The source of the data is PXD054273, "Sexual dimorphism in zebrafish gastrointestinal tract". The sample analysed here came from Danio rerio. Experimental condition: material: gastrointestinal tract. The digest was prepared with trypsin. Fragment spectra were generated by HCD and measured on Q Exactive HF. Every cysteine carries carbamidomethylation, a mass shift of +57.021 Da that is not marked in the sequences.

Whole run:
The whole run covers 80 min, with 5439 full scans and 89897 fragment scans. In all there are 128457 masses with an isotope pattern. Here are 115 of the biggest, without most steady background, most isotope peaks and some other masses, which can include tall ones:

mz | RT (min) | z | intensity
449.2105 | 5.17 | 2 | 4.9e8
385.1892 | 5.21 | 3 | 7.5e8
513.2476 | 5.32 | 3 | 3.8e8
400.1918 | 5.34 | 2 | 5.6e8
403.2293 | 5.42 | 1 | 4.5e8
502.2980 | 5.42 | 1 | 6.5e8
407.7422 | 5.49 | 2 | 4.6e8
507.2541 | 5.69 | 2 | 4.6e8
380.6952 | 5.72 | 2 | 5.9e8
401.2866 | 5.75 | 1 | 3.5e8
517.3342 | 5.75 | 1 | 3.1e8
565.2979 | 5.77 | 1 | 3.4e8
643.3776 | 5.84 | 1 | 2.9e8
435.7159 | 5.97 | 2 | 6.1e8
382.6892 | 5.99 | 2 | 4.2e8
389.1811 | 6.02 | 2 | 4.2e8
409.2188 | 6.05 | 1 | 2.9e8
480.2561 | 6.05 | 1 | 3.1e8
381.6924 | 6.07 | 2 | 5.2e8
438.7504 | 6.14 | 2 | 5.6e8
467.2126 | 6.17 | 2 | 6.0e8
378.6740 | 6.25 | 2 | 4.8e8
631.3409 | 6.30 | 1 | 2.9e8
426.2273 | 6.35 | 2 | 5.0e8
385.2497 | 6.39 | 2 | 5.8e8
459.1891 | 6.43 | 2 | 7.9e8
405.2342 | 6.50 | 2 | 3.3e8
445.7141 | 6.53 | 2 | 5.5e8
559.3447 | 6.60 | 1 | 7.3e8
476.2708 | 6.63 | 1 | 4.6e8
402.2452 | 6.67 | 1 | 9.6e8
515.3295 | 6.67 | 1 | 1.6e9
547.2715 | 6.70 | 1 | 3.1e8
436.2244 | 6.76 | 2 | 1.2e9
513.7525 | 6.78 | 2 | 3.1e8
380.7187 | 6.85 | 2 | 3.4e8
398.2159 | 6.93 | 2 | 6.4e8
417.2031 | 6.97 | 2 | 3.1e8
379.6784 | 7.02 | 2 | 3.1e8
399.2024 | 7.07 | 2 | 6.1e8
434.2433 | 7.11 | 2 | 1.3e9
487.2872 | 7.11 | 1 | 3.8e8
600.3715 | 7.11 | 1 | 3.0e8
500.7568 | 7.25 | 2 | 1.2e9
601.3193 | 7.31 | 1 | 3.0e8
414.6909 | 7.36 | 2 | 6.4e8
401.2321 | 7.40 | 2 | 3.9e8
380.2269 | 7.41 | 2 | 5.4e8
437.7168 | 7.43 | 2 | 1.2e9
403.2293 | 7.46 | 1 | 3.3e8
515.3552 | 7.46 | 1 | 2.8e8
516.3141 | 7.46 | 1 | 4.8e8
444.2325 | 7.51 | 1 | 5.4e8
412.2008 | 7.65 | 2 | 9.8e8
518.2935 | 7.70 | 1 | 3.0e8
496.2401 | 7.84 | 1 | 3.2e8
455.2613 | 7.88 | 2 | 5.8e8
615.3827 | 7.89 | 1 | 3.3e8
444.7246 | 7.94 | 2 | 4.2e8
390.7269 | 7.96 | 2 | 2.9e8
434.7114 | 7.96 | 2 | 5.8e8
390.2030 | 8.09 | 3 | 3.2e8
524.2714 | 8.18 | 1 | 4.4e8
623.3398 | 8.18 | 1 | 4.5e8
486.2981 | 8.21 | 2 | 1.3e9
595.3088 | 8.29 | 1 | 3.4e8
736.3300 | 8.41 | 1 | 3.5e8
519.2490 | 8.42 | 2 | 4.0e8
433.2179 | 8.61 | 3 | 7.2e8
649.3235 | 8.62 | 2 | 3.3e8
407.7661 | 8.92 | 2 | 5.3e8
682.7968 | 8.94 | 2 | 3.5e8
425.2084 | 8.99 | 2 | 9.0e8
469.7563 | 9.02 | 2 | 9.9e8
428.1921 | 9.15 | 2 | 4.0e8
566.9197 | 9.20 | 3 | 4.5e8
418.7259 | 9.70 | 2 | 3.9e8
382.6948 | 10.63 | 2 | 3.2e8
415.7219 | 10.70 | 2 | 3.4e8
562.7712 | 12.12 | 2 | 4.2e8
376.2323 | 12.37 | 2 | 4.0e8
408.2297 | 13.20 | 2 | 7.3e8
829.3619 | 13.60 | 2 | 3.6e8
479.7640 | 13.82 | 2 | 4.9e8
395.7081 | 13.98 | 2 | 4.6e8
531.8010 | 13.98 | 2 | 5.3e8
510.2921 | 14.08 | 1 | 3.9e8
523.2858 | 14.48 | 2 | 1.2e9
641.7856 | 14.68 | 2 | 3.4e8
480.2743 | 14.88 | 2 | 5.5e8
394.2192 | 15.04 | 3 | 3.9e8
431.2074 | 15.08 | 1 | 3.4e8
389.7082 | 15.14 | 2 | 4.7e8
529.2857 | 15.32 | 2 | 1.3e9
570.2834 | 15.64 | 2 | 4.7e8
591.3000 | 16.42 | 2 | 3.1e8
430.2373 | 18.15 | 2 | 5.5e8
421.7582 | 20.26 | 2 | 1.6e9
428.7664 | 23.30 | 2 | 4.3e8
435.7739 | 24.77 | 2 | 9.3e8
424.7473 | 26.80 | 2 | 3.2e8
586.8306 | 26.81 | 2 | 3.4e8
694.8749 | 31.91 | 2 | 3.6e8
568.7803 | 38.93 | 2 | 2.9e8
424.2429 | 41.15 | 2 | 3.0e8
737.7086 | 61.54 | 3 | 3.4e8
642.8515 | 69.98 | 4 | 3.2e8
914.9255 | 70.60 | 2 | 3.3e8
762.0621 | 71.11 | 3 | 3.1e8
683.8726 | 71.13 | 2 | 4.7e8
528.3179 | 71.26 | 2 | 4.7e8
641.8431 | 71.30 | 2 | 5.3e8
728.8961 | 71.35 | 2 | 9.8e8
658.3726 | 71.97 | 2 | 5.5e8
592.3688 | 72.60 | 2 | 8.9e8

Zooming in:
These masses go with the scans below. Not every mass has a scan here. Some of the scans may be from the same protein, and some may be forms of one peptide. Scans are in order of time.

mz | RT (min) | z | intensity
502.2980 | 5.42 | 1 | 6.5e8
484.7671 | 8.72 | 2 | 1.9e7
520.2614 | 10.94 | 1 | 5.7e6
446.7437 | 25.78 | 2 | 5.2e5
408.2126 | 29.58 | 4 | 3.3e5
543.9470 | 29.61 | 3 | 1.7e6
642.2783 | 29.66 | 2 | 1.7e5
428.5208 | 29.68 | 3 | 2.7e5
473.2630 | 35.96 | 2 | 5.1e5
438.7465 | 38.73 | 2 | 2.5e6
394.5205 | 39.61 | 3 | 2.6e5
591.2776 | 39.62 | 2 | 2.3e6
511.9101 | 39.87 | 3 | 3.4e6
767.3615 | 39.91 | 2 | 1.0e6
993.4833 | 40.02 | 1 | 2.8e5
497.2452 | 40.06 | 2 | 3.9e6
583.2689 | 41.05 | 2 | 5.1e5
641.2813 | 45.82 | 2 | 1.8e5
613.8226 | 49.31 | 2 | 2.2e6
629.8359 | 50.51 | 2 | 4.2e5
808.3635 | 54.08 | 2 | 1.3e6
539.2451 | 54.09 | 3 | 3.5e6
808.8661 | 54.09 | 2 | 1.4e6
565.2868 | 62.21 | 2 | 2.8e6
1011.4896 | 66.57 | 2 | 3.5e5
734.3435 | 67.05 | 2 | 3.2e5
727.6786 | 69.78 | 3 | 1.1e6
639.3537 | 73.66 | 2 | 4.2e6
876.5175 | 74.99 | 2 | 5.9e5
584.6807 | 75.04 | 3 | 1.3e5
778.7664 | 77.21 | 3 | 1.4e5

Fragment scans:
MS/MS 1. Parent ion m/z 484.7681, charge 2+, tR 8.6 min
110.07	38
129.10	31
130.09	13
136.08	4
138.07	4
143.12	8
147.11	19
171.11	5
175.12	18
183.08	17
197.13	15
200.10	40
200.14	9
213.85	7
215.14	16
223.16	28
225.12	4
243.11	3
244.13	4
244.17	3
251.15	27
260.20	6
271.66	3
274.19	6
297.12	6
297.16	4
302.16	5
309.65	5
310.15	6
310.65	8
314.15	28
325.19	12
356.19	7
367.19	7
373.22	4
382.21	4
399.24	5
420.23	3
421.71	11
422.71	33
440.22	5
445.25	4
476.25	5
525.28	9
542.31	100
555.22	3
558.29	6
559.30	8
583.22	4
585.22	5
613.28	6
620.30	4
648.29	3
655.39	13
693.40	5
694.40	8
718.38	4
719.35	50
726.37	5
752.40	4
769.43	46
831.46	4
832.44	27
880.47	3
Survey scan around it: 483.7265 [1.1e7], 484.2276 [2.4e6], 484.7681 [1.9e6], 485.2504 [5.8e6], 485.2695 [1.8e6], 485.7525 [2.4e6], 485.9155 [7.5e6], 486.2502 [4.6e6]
Putative peptide: AQNIPAQAR
Confidence in the match: 0.99
From: Phospholipase B1, membrane-associated isoform X1 (plb1, A0AC58HRP9)
Peaks accounted for: 542.31 y5; 769.43 y7; 200.10 b2; 314.15 b3; 175.12 y1; 183.08 b2-NH3; 655.39 y6; 325.19 int NIP; 525.28 y5-NH3; 356.19 int QNI; 297.12 b3-NH3; 445.25 y4; 297.16 int PAQ; 752.40 y7-NH3; 271.66 y5^2; 880.47 y8-NH3

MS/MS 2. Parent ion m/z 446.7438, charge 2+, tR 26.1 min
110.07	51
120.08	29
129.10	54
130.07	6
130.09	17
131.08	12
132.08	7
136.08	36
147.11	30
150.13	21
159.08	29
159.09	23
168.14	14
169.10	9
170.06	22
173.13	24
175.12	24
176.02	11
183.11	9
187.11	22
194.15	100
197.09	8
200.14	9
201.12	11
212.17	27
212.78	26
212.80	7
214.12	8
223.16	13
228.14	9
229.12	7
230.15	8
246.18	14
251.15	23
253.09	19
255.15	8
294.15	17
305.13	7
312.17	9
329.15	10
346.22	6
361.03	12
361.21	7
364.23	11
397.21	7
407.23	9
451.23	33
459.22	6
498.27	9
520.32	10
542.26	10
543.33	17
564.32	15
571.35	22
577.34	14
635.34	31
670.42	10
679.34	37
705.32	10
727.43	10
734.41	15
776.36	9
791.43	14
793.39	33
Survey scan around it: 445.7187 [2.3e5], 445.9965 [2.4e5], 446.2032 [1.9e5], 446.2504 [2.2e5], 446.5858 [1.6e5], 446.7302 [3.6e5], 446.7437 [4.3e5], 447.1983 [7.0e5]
Putative peptide: TGVDLLM[+15.9949]K
Confidence in the match: 0.99
From: Actin-related protein 2/3 complex subunit 5 (arpc5a, Q803M7)
Peaks accounted for: 129.10 y1-H2O; 635.34 y5; 147.11 y1; 159.08 b2; 571.35 y5-CH4SO; 130.09 y1-NH3; 294.15 y2; 734.41 y6; 791.43 y7; 131.08 a2; 727.43 y7-CH4SO; 670.42 y6-CH4SO; 520.32 y4; 407.23 y3; 230.15 a3

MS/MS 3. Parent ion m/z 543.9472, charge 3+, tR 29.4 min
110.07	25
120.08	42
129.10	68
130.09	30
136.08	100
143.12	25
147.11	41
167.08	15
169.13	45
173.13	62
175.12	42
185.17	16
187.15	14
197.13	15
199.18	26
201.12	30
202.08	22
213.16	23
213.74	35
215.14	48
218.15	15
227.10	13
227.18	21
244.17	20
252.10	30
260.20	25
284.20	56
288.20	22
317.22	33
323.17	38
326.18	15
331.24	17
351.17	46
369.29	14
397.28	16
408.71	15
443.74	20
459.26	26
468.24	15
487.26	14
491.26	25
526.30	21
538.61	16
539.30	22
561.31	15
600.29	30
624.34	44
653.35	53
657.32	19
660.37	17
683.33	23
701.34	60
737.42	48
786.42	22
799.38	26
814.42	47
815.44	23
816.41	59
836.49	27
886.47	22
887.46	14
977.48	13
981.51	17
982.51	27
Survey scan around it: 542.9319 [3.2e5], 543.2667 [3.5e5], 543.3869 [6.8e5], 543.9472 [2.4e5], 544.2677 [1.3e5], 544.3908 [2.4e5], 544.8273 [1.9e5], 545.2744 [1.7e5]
Putative peptide: RQWETLYNNHIR
Confidence in the match: 0.99
From: Ubiquitin-like modifier-activating enzyme 1 (uba7, A0ACD6B740)
Peaks accounted for: 136.08 Y immonium; 701.34 b5; 816.41 y6; 653.35 y5; 814.42 b6; 351.17 b5^2; 175.12 y1; 600.29 b4; 799.38 y6-NH3; 110.07 H immonium; 683.33 b5-H2O; 539.30 y4; 288.20 y2; 408.71 y6^2; 977.48 b7

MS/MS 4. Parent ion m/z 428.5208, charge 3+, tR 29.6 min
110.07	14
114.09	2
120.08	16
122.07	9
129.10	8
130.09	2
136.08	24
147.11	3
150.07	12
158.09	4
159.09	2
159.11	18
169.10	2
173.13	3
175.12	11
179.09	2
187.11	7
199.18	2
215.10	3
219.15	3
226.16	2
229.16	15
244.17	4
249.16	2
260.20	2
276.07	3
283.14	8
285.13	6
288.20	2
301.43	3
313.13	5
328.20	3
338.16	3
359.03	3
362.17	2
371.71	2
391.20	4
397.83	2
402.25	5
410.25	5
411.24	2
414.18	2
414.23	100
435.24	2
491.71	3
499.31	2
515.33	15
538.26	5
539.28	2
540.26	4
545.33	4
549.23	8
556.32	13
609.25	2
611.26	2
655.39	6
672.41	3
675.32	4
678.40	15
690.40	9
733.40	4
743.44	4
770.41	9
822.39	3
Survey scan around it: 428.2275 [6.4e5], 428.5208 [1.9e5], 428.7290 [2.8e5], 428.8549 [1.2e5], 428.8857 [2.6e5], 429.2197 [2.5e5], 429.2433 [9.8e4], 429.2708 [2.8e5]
Putative peptide: SVDCFHFSER
Confidence in the match: 0.99
From: Phospholipase B1, membrane-associated isoform X1 (plb1, A0AC58HRP9)
Peaks accounted for: 159.11 a2; 120.08 F immonium; 110.07 H immonium; 175.12 y1; 549.23 y8^2; 187.11 b2; 538.26 y4; 675.32 y5; 158.09 y1-NH3; 391.20 y3; 822.39 y6; 491.71 y7^2; 338.16 y5^2; 169.10 b2-H2O

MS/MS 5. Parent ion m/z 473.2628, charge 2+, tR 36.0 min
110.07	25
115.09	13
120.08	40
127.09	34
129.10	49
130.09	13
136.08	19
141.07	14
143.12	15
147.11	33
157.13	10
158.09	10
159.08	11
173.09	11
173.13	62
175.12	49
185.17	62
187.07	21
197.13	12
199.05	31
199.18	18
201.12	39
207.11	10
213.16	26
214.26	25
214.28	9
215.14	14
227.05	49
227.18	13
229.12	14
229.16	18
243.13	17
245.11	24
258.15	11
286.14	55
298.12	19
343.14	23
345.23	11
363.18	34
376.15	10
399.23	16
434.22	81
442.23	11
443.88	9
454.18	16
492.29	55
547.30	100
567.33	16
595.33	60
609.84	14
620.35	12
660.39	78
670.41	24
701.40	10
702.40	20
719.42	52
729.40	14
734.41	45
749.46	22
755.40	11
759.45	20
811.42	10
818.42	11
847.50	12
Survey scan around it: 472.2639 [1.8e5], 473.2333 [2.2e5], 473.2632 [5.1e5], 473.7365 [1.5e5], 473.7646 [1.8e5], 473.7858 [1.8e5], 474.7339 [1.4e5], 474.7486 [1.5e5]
Putative peptide: ADVLIAGMR
Confidence in the match: 0.99
From: Ubiquitin-like modifier-activating enzyme 1 (uba7, A0ACD6B740)
Peaks accounted for: 547.30 y5; 434.22 y4; 660.39 y6; 286.14 b3; 175.12 y1; 363.18 y3; 187.07 b2; 759.45 y7; 399.23 b4; 159.08 a2; 258.15 a3; 158.09 y1-NH3

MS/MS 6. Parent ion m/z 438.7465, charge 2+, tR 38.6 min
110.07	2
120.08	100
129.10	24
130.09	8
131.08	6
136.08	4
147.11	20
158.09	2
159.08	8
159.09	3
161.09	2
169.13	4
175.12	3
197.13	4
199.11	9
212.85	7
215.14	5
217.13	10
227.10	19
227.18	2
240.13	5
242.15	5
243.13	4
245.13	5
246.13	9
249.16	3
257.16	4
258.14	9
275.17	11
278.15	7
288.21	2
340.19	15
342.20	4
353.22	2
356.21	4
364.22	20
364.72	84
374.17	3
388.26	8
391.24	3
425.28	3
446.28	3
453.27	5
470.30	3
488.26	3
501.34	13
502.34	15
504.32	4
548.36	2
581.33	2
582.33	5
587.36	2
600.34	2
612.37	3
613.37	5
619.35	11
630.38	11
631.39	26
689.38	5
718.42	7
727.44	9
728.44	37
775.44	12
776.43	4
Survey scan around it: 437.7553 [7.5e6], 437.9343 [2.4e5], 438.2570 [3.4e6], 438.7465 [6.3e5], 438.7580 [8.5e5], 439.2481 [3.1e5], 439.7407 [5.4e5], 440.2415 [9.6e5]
Relative to scan 2, this peptide measures about 15.99 Da lighter. Recurring here: that scan's b2 and y1. Moved by the same mass: scan 2's y2 to 278.15, y3 to 391.24, y4 to 504.32, y5 to 619.35, y6 to 718.42.
Putative peptide: TGVDLLMK
Confidence in the match: 0.99
From: Actin-related protein 2/3 complex subunit 5 (arpc5a, Q803M7)
Peaks accounted for: 129.10 y1-H2O; 147.11 y1; 775.44 y7; 619.35 y5; 258.14 b3; 130.09 y1-NH3; 159.08 b2; 278.15 y2; 718.42 y6; 131.08 a2; 240.13 b3-H2O; 504.32 y4; 391.24 y3; 581.33 b6-H2O
Likely interfering peptide: FPEILQK (2+, m/z 437.76): 245.13 b2; 275.17 y2; 374.17 b3; 388.26 y3; 501.34 y4; 600.34 b5; 630.38 y5; 727.44 y6

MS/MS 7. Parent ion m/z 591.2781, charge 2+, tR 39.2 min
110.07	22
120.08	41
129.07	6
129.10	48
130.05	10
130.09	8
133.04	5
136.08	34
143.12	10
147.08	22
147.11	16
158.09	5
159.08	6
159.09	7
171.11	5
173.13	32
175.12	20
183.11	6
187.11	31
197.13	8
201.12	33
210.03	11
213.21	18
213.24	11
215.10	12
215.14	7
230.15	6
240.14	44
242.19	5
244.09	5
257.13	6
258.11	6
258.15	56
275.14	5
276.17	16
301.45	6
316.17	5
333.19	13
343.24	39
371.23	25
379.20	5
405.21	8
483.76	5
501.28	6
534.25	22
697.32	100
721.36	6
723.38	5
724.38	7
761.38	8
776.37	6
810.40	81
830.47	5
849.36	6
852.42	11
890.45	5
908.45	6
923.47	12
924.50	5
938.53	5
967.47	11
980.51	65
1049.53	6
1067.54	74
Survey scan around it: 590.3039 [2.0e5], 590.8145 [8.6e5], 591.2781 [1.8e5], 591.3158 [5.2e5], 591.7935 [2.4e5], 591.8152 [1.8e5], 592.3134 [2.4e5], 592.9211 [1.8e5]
Putative peptide: DVDFEKDWK
Confidence in the match: 0.90
From: Phospholipase B1, membrane-associated isoform X1 (plb1, A0AC58HRP9)
Peaks accounted for: 129.10 y1-H2O; 120.08 F immonium; 187.11 a2; 147.11 y1; 333.19 y2; 215.10 b2; 852.42 y6; 130.09 y1-NH3; 159.09 W immonium; 849.36 b7; 316.17 y2-NH3
Likely interfering peptide: ISGLIYEETR (2+, m/z 590.82): 175.12 y1; 201.12 b2; 258.15 b3; 276.17 y2; 371.23 b4; 534.25 y4; 697.32 y5; 810.40 y6; 980.51 y8; 1067.54 y9

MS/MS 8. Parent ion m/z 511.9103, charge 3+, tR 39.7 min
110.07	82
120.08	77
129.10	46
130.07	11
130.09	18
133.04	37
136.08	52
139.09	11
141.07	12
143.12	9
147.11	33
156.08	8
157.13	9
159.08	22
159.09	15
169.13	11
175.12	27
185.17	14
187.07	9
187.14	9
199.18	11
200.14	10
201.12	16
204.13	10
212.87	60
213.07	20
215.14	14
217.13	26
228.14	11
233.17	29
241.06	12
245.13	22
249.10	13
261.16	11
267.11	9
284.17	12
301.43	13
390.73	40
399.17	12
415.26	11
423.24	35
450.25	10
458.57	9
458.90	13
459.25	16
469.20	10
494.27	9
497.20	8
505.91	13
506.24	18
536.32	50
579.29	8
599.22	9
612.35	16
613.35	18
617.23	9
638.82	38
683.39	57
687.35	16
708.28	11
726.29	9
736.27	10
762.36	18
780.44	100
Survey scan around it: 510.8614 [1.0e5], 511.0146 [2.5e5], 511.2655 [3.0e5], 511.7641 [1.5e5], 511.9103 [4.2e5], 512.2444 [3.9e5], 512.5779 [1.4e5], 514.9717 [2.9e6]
Putative peptide: CPTEEHPFIFTR
Confidence in the match: 0.99
From: Phospholipase B1, membrane-associated isoform X1 (plb1, A0AC58HRP9)
Peaks accounted for: 780.44 y6; 110.07 H immonium; 120.08 F immonium; 683.39 y5; 536.32 y4; 390.73 y6^2; 638.82 y10^2; 133.04 a1; 423.24 y3; 233.17 int FI-CO; 175.12 y1; 217.13 int PF-CO; 245.13 int PF; 506.24 prec-H2O^3 iso1; 687.35 y11^2; 459.25 y7^2; 249.10 int EH-H2O; 458.90 y11^3 iso1; 505.91 prec-H2O^3; 261.16 int FI; 736.27 b6-H2O; 450.25 y7-H2O^2; 617.23 b5; 267.11 int EH; 458.57 y11^3; 599.22 b5-H2O; 579.29 y9-H2O^2; 497.20 int TEEH

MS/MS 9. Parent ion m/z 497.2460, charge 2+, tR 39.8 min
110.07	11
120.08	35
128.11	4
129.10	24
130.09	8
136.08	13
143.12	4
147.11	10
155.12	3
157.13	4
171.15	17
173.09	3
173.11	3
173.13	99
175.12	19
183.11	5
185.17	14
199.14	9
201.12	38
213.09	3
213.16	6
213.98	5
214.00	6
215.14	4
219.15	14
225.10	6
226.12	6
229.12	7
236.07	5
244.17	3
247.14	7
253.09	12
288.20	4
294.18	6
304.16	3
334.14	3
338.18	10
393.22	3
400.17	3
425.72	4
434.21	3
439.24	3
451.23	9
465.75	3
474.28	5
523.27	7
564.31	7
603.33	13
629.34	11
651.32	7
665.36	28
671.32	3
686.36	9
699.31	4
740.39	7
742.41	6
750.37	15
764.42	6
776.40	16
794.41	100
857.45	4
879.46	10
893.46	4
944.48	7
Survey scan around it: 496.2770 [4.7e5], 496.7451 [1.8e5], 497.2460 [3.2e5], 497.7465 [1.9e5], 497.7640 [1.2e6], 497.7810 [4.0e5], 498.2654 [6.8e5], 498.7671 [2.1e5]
Putative peptide: GSVM[+15.9949]EWLR
Confidence in the match: 0.85
From: Phospholipase B-like 2 isoform X1 (plbd2, A0AC58GCU0)
Peaks accounted for: 175.12 y1; 750.37 y5; 603.33 y4; 686.36 y5-CH4SO; 226.12 b3-H2O; 474.28 y3; 288.20 y2

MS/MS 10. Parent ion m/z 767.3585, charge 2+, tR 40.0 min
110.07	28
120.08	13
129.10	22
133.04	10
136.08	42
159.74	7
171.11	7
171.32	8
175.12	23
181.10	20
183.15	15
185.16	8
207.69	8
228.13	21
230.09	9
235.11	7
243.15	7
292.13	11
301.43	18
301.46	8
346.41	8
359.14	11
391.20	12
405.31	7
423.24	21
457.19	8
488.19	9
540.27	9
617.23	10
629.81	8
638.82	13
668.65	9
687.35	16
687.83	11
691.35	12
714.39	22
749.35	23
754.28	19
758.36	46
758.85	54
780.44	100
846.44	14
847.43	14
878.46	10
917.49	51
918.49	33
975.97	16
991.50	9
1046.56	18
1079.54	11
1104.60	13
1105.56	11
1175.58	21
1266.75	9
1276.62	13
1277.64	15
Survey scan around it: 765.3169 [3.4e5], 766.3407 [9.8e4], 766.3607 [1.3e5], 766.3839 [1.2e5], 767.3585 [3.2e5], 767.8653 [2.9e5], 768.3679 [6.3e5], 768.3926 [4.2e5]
Same neutral mass as scan 8, in a different charge state and at about the same time. Shared peaks include scan 8's b5, y1, y3, y6, y10^2 and y11^2.
Putative peptide: CPTEEHPFIFTR
Confidence in the match: 0.99
From: Phospholipase B1, membrane-associated isoform X1 (plb1, A0AC58HRP9)
Peaks accounted for: 780.44 y6; 758.85 prec-NH3^2; 917.49 y7; 758.36 prec-H2O^2; 110.07 H immonium; 175.12 y1; 1175.58 y9; 423.24 y3; 754.28 b6; 1046.56 y8; 687.35 y11^2; 638.82 y10^2; 1276.62 y10; 120.08 F immonium; 359.14 b3; 617.23 b5; 133.04 a1; 488.19 b4; 230.09 a2; 629.81 y10-H2O^2

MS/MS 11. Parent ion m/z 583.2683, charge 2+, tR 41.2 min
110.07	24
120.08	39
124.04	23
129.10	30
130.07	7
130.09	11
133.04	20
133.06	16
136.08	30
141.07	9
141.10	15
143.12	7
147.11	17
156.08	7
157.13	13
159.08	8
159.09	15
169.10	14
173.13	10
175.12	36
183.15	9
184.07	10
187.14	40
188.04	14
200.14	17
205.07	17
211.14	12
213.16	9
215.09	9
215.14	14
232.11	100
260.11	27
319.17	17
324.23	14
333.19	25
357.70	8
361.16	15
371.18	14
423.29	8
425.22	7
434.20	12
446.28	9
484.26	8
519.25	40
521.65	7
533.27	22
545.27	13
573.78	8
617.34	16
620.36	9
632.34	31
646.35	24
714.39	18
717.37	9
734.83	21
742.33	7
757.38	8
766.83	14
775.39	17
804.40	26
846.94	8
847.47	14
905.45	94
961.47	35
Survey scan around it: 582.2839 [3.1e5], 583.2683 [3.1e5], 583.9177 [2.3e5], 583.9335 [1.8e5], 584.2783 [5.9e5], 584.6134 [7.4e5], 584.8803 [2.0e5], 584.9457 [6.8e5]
Putative peptide: GM[+15.9949]WELVDSGR
Confidence in the match: 0.99
From: Phospholipase B1, membrane-associated isoform X1 (plb1, A0AC58HRP9)
Peaks accounted for: 175.12 y1; 961.47 y8; 646.35 y6; 533.27 y5; 205.07 b2; 319.17 y3; 775.39 y7; 159.09 W immonium; 434.20 y4; 141.07 b2-CH4SO; 757.38 y7-H2O

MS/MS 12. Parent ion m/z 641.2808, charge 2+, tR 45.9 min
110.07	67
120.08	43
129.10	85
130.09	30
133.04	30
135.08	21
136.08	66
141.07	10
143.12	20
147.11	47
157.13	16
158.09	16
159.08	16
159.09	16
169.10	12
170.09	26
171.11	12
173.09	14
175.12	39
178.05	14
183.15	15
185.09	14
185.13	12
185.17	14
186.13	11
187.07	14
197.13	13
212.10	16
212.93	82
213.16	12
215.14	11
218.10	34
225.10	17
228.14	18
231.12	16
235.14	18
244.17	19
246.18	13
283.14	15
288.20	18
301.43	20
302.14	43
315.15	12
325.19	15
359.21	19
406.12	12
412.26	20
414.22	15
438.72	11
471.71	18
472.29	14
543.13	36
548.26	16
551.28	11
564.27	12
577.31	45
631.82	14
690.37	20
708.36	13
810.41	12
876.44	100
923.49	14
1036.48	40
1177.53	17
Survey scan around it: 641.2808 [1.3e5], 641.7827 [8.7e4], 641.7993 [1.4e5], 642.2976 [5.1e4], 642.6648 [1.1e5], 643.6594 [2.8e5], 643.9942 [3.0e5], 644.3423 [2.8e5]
Putative peptide: NMCPCFLSPR
Confidence in the match: 0.95
From: Phospholipase B1, membrane-associated isoform X1 (plb1, A0AC58HRP9)
Peaks accounted for: 876.44 y7; 120.08 F immonium; 1036.48 y8; 175.12 y1; 218.10 a2; 133.04 C(cam) immonium; 359.21 y3; 158.09 y1-NH3; 472.29 y4; 406.12 b3; 438.72 y7^2

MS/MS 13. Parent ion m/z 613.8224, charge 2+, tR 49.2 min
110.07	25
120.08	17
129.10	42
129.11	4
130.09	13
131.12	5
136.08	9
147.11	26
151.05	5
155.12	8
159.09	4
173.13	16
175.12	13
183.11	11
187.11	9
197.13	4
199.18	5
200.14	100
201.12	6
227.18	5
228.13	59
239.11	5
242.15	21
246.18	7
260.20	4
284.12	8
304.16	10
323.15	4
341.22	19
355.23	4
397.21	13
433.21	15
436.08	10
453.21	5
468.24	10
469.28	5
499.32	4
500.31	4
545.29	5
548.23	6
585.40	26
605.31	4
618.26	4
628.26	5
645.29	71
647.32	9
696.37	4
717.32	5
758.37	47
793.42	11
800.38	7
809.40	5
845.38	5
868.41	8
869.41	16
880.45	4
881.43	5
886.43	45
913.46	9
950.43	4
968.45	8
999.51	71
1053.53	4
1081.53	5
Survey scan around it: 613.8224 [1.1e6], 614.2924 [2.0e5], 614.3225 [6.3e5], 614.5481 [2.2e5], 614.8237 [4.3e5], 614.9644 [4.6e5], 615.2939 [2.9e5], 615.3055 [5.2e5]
Putative peptide: NILQLPDEER
Confidence in the match: 0.99
From: Phospholipase B1, membrane-associated isoform X1 (plb1, A0AC58HRP9)
Peaks accounted for: 200.14 a2; 645.29 y5; 999.51 y8; 228.13 b2; 758.37 y6; 886.43 y7; 242.15 int LQ; 341.22 b3; 869.41 y7-NH3; 433.21 y3; 175.12 y1; 304.16 y2; 868.41 y7-H2O; 548.23 y4; 199.18 int IL-CO; 628.26 y5-NH3; 469.28 b4; 227.18 int IL; 129.11 R immonium; 355.23 int ILQ; 323.15 y5^2; 605.31 prec-NH3^2

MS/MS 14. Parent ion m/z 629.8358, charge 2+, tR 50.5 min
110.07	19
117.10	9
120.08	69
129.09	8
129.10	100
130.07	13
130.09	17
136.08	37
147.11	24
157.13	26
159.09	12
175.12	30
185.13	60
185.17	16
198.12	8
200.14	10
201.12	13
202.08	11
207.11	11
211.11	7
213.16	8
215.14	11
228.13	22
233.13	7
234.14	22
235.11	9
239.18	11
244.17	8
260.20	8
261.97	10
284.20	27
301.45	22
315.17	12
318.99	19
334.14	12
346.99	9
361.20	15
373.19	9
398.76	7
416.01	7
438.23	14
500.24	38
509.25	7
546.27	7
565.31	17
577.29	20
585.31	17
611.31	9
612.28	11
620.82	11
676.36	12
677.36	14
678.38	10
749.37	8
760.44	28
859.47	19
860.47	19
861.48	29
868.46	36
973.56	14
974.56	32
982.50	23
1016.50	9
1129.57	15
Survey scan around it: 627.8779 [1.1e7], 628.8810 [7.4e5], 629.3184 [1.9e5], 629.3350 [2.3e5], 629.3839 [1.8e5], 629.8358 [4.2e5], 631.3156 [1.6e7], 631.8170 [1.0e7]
Putative peptide: KFNPSVFGFSK via the M+1 peak
Confidence in the match: 0.99
From: Phospholipase B1, membrane-associated isoform X1 (plb1, A0AC58HRP9)
Peaks accounted for: 129.10 y1-H2O; 120.08 F immonium; 868.46 y8; 147.11 y1; 982.50 y9; 234.14 y2; 130.09 y1-NH3; 585.31 y5; 1129.57 y10; 438.23 y4; 620.82 prec-NH3^2; 373.19 b3-NH3

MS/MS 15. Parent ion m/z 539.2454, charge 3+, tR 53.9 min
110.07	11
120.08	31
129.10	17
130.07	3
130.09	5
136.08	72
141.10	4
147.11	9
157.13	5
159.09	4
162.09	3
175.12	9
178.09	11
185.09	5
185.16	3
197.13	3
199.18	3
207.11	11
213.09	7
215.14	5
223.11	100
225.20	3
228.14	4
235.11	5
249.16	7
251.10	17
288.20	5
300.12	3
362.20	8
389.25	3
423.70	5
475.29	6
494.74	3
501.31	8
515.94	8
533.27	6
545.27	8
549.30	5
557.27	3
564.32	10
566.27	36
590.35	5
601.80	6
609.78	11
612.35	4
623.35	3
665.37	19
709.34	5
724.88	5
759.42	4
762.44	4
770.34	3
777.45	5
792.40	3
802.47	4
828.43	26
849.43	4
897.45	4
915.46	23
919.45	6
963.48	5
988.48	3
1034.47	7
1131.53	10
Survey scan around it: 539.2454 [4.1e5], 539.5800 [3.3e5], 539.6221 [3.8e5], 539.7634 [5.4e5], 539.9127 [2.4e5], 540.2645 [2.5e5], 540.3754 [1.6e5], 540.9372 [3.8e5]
Putative peptide: SYFSPDCFHLSQK
Confidence in the match: 0.99
From: Phospholipase B1, membrane-associated isoform X1 (plb1, A0AC58HRP9)
Peaks accounted for: 223.11 a2; 136.08 Y immonium; 566.27 y9^2; 120.08 F immonium; 251.10 b2; 129.10 y1-H2O; 207.11 int FS-CO; 609.78 y10^2; 110.07 H immonium; 1131.53 y9; 147.11 y1; 362.20 y3; 1034.47 y8; 213.09 int PD; 919.45 y7; 475.29 y4; 130.09 y1-NH3; 185.09 int SP; 235.11 int FS; 759.42 y6; 612.35 y5; 300.12 int SPD; 557.27 y9-H2O^2
Likely interfering peptide: YSYTFELR (2+, m/z 539.76): 175.12 y1; 288.20 y2; 564.32 y4; 665.37 y5; 828.43 y6; 915.46 y7

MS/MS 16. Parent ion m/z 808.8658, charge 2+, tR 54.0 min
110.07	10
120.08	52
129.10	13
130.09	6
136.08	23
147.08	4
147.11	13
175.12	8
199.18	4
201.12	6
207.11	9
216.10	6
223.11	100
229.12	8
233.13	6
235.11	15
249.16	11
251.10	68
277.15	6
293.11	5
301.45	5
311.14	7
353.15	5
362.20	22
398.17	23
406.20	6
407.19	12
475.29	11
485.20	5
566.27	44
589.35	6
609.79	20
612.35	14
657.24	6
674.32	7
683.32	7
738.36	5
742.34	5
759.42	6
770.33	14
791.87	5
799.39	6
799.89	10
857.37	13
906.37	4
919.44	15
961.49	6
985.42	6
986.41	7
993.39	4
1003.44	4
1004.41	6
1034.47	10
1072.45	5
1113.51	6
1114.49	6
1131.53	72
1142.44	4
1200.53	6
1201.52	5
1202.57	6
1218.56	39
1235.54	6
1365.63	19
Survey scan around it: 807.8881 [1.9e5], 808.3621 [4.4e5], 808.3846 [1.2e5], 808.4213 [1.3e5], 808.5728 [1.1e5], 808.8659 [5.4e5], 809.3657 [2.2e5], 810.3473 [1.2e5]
Putative peptide: SYFSPDCFHLSQK via the M+1 peak
Confidence in the match: 0.99
From: Phospholipase B1, membrane-associated isoform X1 (plb1, A0AC58HRP9)
Peaks accounted for: 223.11 a2; 1131.53 y9; 251.10 b2; 120.08 F immonium; 566.27 y9^2; 1218.56 y10; 398.17 b3; 136.08 Y immonium; 362.20 y3; 609.79 y10^2; 1365.63 y11; 919.44 y7; 235.11 int FS; 770.33 int PDCFHL; 612.35 y5; 129.10 y1-H2O; 147.11 y1; 475.29 y4; 1034.47 y8; 110.07 H immonium; 207.11 int FS-CO; 311.14 int YF; 674.32 y11-H2O^2; 683.32 y11^2; 1113.51 y9-H2O; 216.10 int SQ; 759.42 y6; 201.12 int LS; 130.09 y1-NH3; 1114.49 y9-NH3; 485.20 b4

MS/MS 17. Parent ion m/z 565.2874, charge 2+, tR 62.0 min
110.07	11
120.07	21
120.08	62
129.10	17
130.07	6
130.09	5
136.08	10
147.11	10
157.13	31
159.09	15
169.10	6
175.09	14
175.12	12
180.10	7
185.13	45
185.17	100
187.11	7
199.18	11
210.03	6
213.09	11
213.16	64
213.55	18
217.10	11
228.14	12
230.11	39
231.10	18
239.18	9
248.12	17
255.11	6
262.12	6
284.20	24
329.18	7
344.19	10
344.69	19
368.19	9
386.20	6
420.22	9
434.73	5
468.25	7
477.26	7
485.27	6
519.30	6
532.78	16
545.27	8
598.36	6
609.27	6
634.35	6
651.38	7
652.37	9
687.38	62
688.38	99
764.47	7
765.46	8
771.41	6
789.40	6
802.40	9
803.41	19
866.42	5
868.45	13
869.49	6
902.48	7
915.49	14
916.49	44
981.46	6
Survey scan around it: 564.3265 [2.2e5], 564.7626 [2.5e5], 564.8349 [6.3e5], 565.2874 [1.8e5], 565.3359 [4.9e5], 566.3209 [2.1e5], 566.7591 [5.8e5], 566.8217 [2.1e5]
Putative peptide: FNPSVFGFSK
Confidence in the match: 0.50
From: Phospholipase B1, membrane-associated isoform X1 (plb1, A0AC58HRP9), if the peptide is right
Peaks accounted for: 120.08 F immonium; 129.10 y1-H2O; 868.45 y8; 147.11 y1; 420.22 y4-H2O; 545.27 b5; 386.20 y7^2; 771.41 y7; 262.12 b2; 130.09 y1-NH3; 434.73 y8^2

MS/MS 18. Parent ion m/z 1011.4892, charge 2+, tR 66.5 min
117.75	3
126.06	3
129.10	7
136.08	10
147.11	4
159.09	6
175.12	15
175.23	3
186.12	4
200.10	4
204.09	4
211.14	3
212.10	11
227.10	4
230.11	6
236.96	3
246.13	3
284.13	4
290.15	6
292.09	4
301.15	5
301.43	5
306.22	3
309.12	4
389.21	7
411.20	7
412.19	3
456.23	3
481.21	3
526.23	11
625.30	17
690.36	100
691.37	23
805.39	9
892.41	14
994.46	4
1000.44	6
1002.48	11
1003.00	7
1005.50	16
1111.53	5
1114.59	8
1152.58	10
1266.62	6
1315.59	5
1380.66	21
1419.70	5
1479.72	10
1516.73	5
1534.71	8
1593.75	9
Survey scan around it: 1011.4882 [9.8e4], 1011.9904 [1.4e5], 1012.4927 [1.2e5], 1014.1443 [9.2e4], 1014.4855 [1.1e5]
Putative peptide: QTAQNVNNFLSDPGFVDR
Confidence in the match: 0.99
From: Ubiquitin-like modifier-activating enzyme 1 (uba7, A0ACD6B740)
Peaks accounted for: 690.36 y6; 1380.66 y12; 625.30 b6-NH3; 1005.50 y9; 175.12 y1; 892.41 y8; 526.23 b5-NH3; 1002.48 prec-H2O^2; 212.10 b2-H2O; 1152.58 y10; 1479.72 y13; 805.39 y7; 1593.75 y14; 411.20 b4-H2O; 389.21 y3; 230.11 b2; 290.15 y2; 1266.62 y11; 1000.44 b9-NH3; 301.15 b3; 1315.59 b12-NH3; 284.13 b3-NH3; 200.10 int AQ; 412.19 b4-NH3

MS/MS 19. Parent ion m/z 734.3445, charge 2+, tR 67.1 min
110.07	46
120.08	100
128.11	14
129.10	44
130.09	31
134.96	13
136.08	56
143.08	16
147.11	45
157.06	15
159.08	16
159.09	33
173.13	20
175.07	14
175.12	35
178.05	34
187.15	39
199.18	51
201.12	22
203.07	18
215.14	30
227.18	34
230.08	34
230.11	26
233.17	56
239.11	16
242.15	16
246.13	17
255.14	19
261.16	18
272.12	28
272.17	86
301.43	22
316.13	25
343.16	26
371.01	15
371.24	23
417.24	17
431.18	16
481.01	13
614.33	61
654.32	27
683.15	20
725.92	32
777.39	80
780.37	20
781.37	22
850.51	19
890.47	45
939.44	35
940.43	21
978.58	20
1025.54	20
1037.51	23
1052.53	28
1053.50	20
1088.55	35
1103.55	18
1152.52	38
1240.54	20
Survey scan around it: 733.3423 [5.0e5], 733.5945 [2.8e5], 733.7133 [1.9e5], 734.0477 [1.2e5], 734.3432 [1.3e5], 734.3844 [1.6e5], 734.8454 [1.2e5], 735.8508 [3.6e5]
Putative peptide: DSLDM[+15.9949]LYNEVPR
Confidence in the match: 0.99
From: Phospholipase B1, membrane-associated isoform X1 (plb1, A0AC58HRP9)
Peaks accounted for: 272.17 y2; 777.39 y6; 614.33 y5; 136.08 Y immonium; 890.47 y7; 1152.52 y9; 175.12 y1; 343.16 int NEV; 371.24 y3; 1037.51 y8; 255.14 y2-NH3; 203.07 b2; 431.18 b4; 175.07 a2

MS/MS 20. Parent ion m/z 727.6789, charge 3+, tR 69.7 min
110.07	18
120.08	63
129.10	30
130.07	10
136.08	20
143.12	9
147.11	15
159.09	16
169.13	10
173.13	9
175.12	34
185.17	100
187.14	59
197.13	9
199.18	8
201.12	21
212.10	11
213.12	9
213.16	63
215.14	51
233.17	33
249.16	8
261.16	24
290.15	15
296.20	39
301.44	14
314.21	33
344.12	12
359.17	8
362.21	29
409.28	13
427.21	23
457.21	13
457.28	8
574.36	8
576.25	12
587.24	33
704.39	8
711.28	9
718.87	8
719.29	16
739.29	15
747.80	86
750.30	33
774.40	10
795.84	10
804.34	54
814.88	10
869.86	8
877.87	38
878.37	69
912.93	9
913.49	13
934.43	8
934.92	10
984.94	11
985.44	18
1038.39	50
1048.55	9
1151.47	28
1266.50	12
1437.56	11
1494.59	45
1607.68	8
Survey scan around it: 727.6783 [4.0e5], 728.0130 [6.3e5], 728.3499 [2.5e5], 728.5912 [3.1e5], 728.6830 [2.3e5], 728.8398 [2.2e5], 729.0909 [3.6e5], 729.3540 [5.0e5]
Putative peptide: LVTLFIGGNDLCQYCHDR
Confidence in the match: 0.99
From: Phospholipase B1, membrane-associated isoform X1 (plb1, A0AC58HRP9)
Peaks accounted for: 185.17 a2; 747.80 y12^2; 878.37 y6; 120.08 F immonium; 213.16 b2; 187.14 int TL-CO; 804.34 y13^2; 215.14 int TL; 1038.39 y7; 1494.59 y12; 296.20 b3-H2O; 877.87 y14^2; 175.12 y1; 587.24 y4; 233.17 int LF-CO; 314.21 b3; 750.30 y5; 362.21 int TLF; 1151.47 y8; 261.16 int LF; 427.21 y3; 201.12 int VT; 136.08 Y immonium; 110.07 H immonium; 985.44 y16^2 iso1; 719.29 y11^2; 739.29 y12-NH3^2; 290.15 y2; 409.28 b4-H2O; 1266.50 y9; 576.25 y8^2; 344.12 int GGND; 1437.56 y11; 984.94 y16^2; 795.84 y13-NH3^2; 173.13 int VT-CO; 197.13 int TL-H2O; 1607.68 y13; 574.36 b5

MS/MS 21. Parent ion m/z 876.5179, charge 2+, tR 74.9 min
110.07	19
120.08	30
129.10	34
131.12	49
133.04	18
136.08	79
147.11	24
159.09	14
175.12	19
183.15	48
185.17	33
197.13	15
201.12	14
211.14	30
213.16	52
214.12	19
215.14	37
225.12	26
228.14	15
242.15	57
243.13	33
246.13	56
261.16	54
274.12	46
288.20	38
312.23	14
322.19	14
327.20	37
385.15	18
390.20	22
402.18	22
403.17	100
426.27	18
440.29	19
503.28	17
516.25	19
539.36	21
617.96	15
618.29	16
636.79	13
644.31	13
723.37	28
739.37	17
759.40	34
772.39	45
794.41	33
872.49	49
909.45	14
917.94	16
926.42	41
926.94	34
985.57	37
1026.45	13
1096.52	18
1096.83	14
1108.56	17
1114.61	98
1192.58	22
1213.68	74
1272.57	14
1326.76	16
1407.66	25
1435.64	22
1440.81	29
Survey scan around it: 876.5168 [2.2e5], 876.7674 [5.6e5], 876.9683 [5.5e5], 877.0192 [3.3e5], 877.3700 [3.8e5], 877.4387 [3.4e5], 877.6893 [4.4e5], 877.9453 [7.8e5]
Putative peptide: VLVNLVEILQVEDLR
Confidence in the match: 0.99
From: Phospholipase B1, membrane-associated isoform X1 (plb1, A0AC58HRP9)
Peaks accounted for: 1114.61 y9; 1213.68 y10; 213.16 b2; 872.49 y7; 288.20 y2; 327.20 int LVN; 985.57 y8; 759.40 y6; 185.17 a2; 1440.81 y12; 539.36 b5; 175.12 y1; 440.29 int LVNL; 426.27 b4; 1326.76 y11; 312.23 b3

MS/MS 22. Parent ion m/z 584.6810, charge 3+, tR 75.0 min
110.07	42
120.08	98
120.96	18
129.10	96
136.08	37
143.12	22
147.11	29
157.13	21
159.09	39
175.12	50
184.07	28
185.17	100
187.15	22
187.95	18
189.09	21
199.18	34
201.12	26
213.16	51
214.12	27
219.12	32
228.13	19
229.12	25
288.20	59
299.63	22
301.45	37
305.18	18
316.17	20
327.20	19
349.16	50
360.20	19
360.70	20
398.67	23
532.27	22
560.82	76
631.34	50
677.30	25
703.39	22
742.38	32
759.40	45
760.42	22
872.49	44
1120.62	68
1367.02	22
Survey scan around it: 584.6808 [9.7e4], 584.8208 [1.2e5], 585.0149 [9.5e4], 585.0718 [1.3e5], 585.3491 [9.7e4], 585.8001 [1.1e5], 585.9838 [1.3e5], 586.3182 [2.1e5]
Same neutral mass as scan 21, in a different charge state and at about the same time. Recurring here: scan 21's b2, y1, y2 and y6.
Putative peptide: VLVNLVEILQVEDLR
Confidence in the match: 0.99
From: Phospholipase B1, membrane-associated isoform X1 (plb1, A0AC58HRP9)
Peaks accounted for: 185.17 a2; 288.20 y2; 213.16 b2; 175.12 y1; 631.34 y5; 759.40 y6; 742.38 y6-NH3; 532.27 y4; 316.17 y5^2; 327.20 int LVN

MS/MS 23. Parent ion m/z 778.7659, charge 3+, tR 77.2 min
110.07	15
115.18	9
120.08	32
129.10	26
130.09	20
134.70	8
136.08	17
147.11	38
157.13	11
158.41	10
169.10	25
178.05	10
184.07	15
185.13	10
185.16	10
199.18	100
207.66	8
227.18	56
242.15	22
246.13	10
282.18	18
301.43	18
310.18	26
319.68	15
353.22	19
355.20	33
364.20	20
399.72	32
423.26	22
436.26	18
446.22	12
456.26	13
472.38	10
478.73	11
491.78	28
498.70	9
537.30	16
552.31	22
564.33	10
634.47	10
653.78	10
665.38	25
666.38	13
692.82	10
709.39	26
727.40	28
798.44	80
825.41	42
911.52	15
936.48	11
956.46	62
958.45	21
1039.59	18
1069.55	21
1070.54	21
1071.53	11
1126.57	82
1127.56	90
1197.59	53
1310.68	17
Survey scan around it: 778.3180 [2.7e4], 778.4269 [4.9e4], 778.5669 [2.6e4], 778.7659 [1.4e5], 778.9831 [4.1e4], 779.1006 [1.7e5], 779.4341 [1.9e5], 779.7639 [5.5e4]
Putative peptide: IIPAIATTTAAIAGLMCLELYK
Confidence in the match: 0.99
From: Ubiquitin-like modifier-activating enzyme 1 (uba7, A0ACD6B740)
Peaks accounted for: 199.18 a2; 1126.57 y9; 956.46 y7; 227.18 b2; 1197.59 y10; 825.41 y6; 147.11 y1; 129.10 y1-H2O; 310.18 y2; 169.10 int PA; 665.38 y5; 242.15 int IAG; 423.26 y3; 552.31 y4; 1069.55 y8; 130.09 y1-NH3; 353.22 int PAIA; 282.18 int IPA; 1310.68 y11; 136.08 Y immonium; 478.73 y7^2; 157.13 int AI-CO; 185.13 int AI

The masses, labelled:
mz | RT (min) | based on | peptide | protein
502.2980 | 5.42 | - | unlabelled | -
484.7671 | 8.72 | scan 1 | AQNIPAQAR | plb1
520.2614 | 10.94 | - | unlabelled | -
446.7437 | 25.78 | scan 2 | TGVDLLM[+15.9949]K | arpc5a
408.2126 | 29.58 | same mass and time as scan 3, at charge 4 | RQWETLYNNHIR | uba7
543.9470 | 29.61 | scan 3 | RQWETLYNNHIR | uba7
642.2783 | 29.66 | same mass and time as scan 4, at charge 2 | SVDCFHFSER | plb1
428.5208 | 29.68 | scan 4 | SVDCFHFSER | plb1
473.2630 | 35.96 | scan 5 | ADVLIAGMR | uba7
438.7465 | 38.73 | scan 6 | TGVDLLMK | arpc5a
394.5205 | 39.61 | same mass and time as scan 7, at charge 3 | DVDFEKDWK | plb1
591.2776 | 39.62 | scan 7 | DVDFEKDWK | plb1
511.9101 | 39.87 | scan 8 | CPTEEHPFIFTR | plb1
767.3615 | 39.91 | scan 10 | CPTEEHPFIFTR | plb1
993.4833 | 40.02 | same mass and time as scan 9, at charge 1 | GSVM[+15.9949]EWLR | plbd2
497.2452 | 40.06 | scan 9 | GSVM[+15.9949]EWLR | plbd2
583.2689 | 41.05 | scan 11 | GM[+15.9949]WELVDSGR | plb1
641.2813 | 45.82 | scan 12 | NMCPCFLSPR | plb1
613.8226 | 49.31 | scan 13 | NILQLPDEER | plb1
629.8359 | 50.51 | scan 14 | KFNPSVFGFSK via the M+1 peak | plb1
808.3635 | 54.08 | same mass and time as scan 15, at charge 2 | SYFSPDCFHLSQK | plb1
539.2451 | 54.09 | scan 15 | SYFSPDCFHLSQK | plb1
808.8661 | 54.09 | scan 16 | SYFSPDCFHLSQK via the M+1 peak | plb1
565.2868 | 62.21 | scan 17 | FNPSVFGFSK (uncertain) | plb1, if the peptide is right
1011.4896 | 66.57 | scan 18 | QTAQNVNNFLSDPGFVDR | uba7
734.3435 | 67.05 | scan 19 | DSLDM[+15.9949]LYNEVPR | plb1
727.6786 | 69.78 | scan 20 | LVTLFIGGNDLCQYCHDR | plb1
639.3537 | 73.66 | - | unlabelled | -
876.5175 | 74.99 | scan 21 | VLVNLVEILQVEDLR | plb1
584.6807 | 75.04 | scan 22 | VLVNLVEILQVEDLR | plb1
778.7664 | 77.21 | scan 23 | IIPAIATTTAAIAGLMCLELYK | uba7

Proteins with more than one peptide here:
- Scans 1, 4, 7, 8, 10, 11, 12, 13, 14, 15, 16, 19, 20, 21 and 22: 12 peptides of Phospholipase B1, membrane-associated isoform X1 (plb1, A0AC58HRP9). These scans cover residues 553-562, 593-605, 717-726, 750-760, 778-786, 797-823, 837-863, 878-887, 949-958 and 993-1004 of its 1080 residues. Scan 17 may belong here too.
- Scans 3, 5, 18 and 23: 4 peptides of Ubiquitin-like modifier-activating enzyme 1 (uba7, A0ACD6B740). These scans cover residues 29-37, 616-633, 670-681 and 852-873 of its 1016 residues.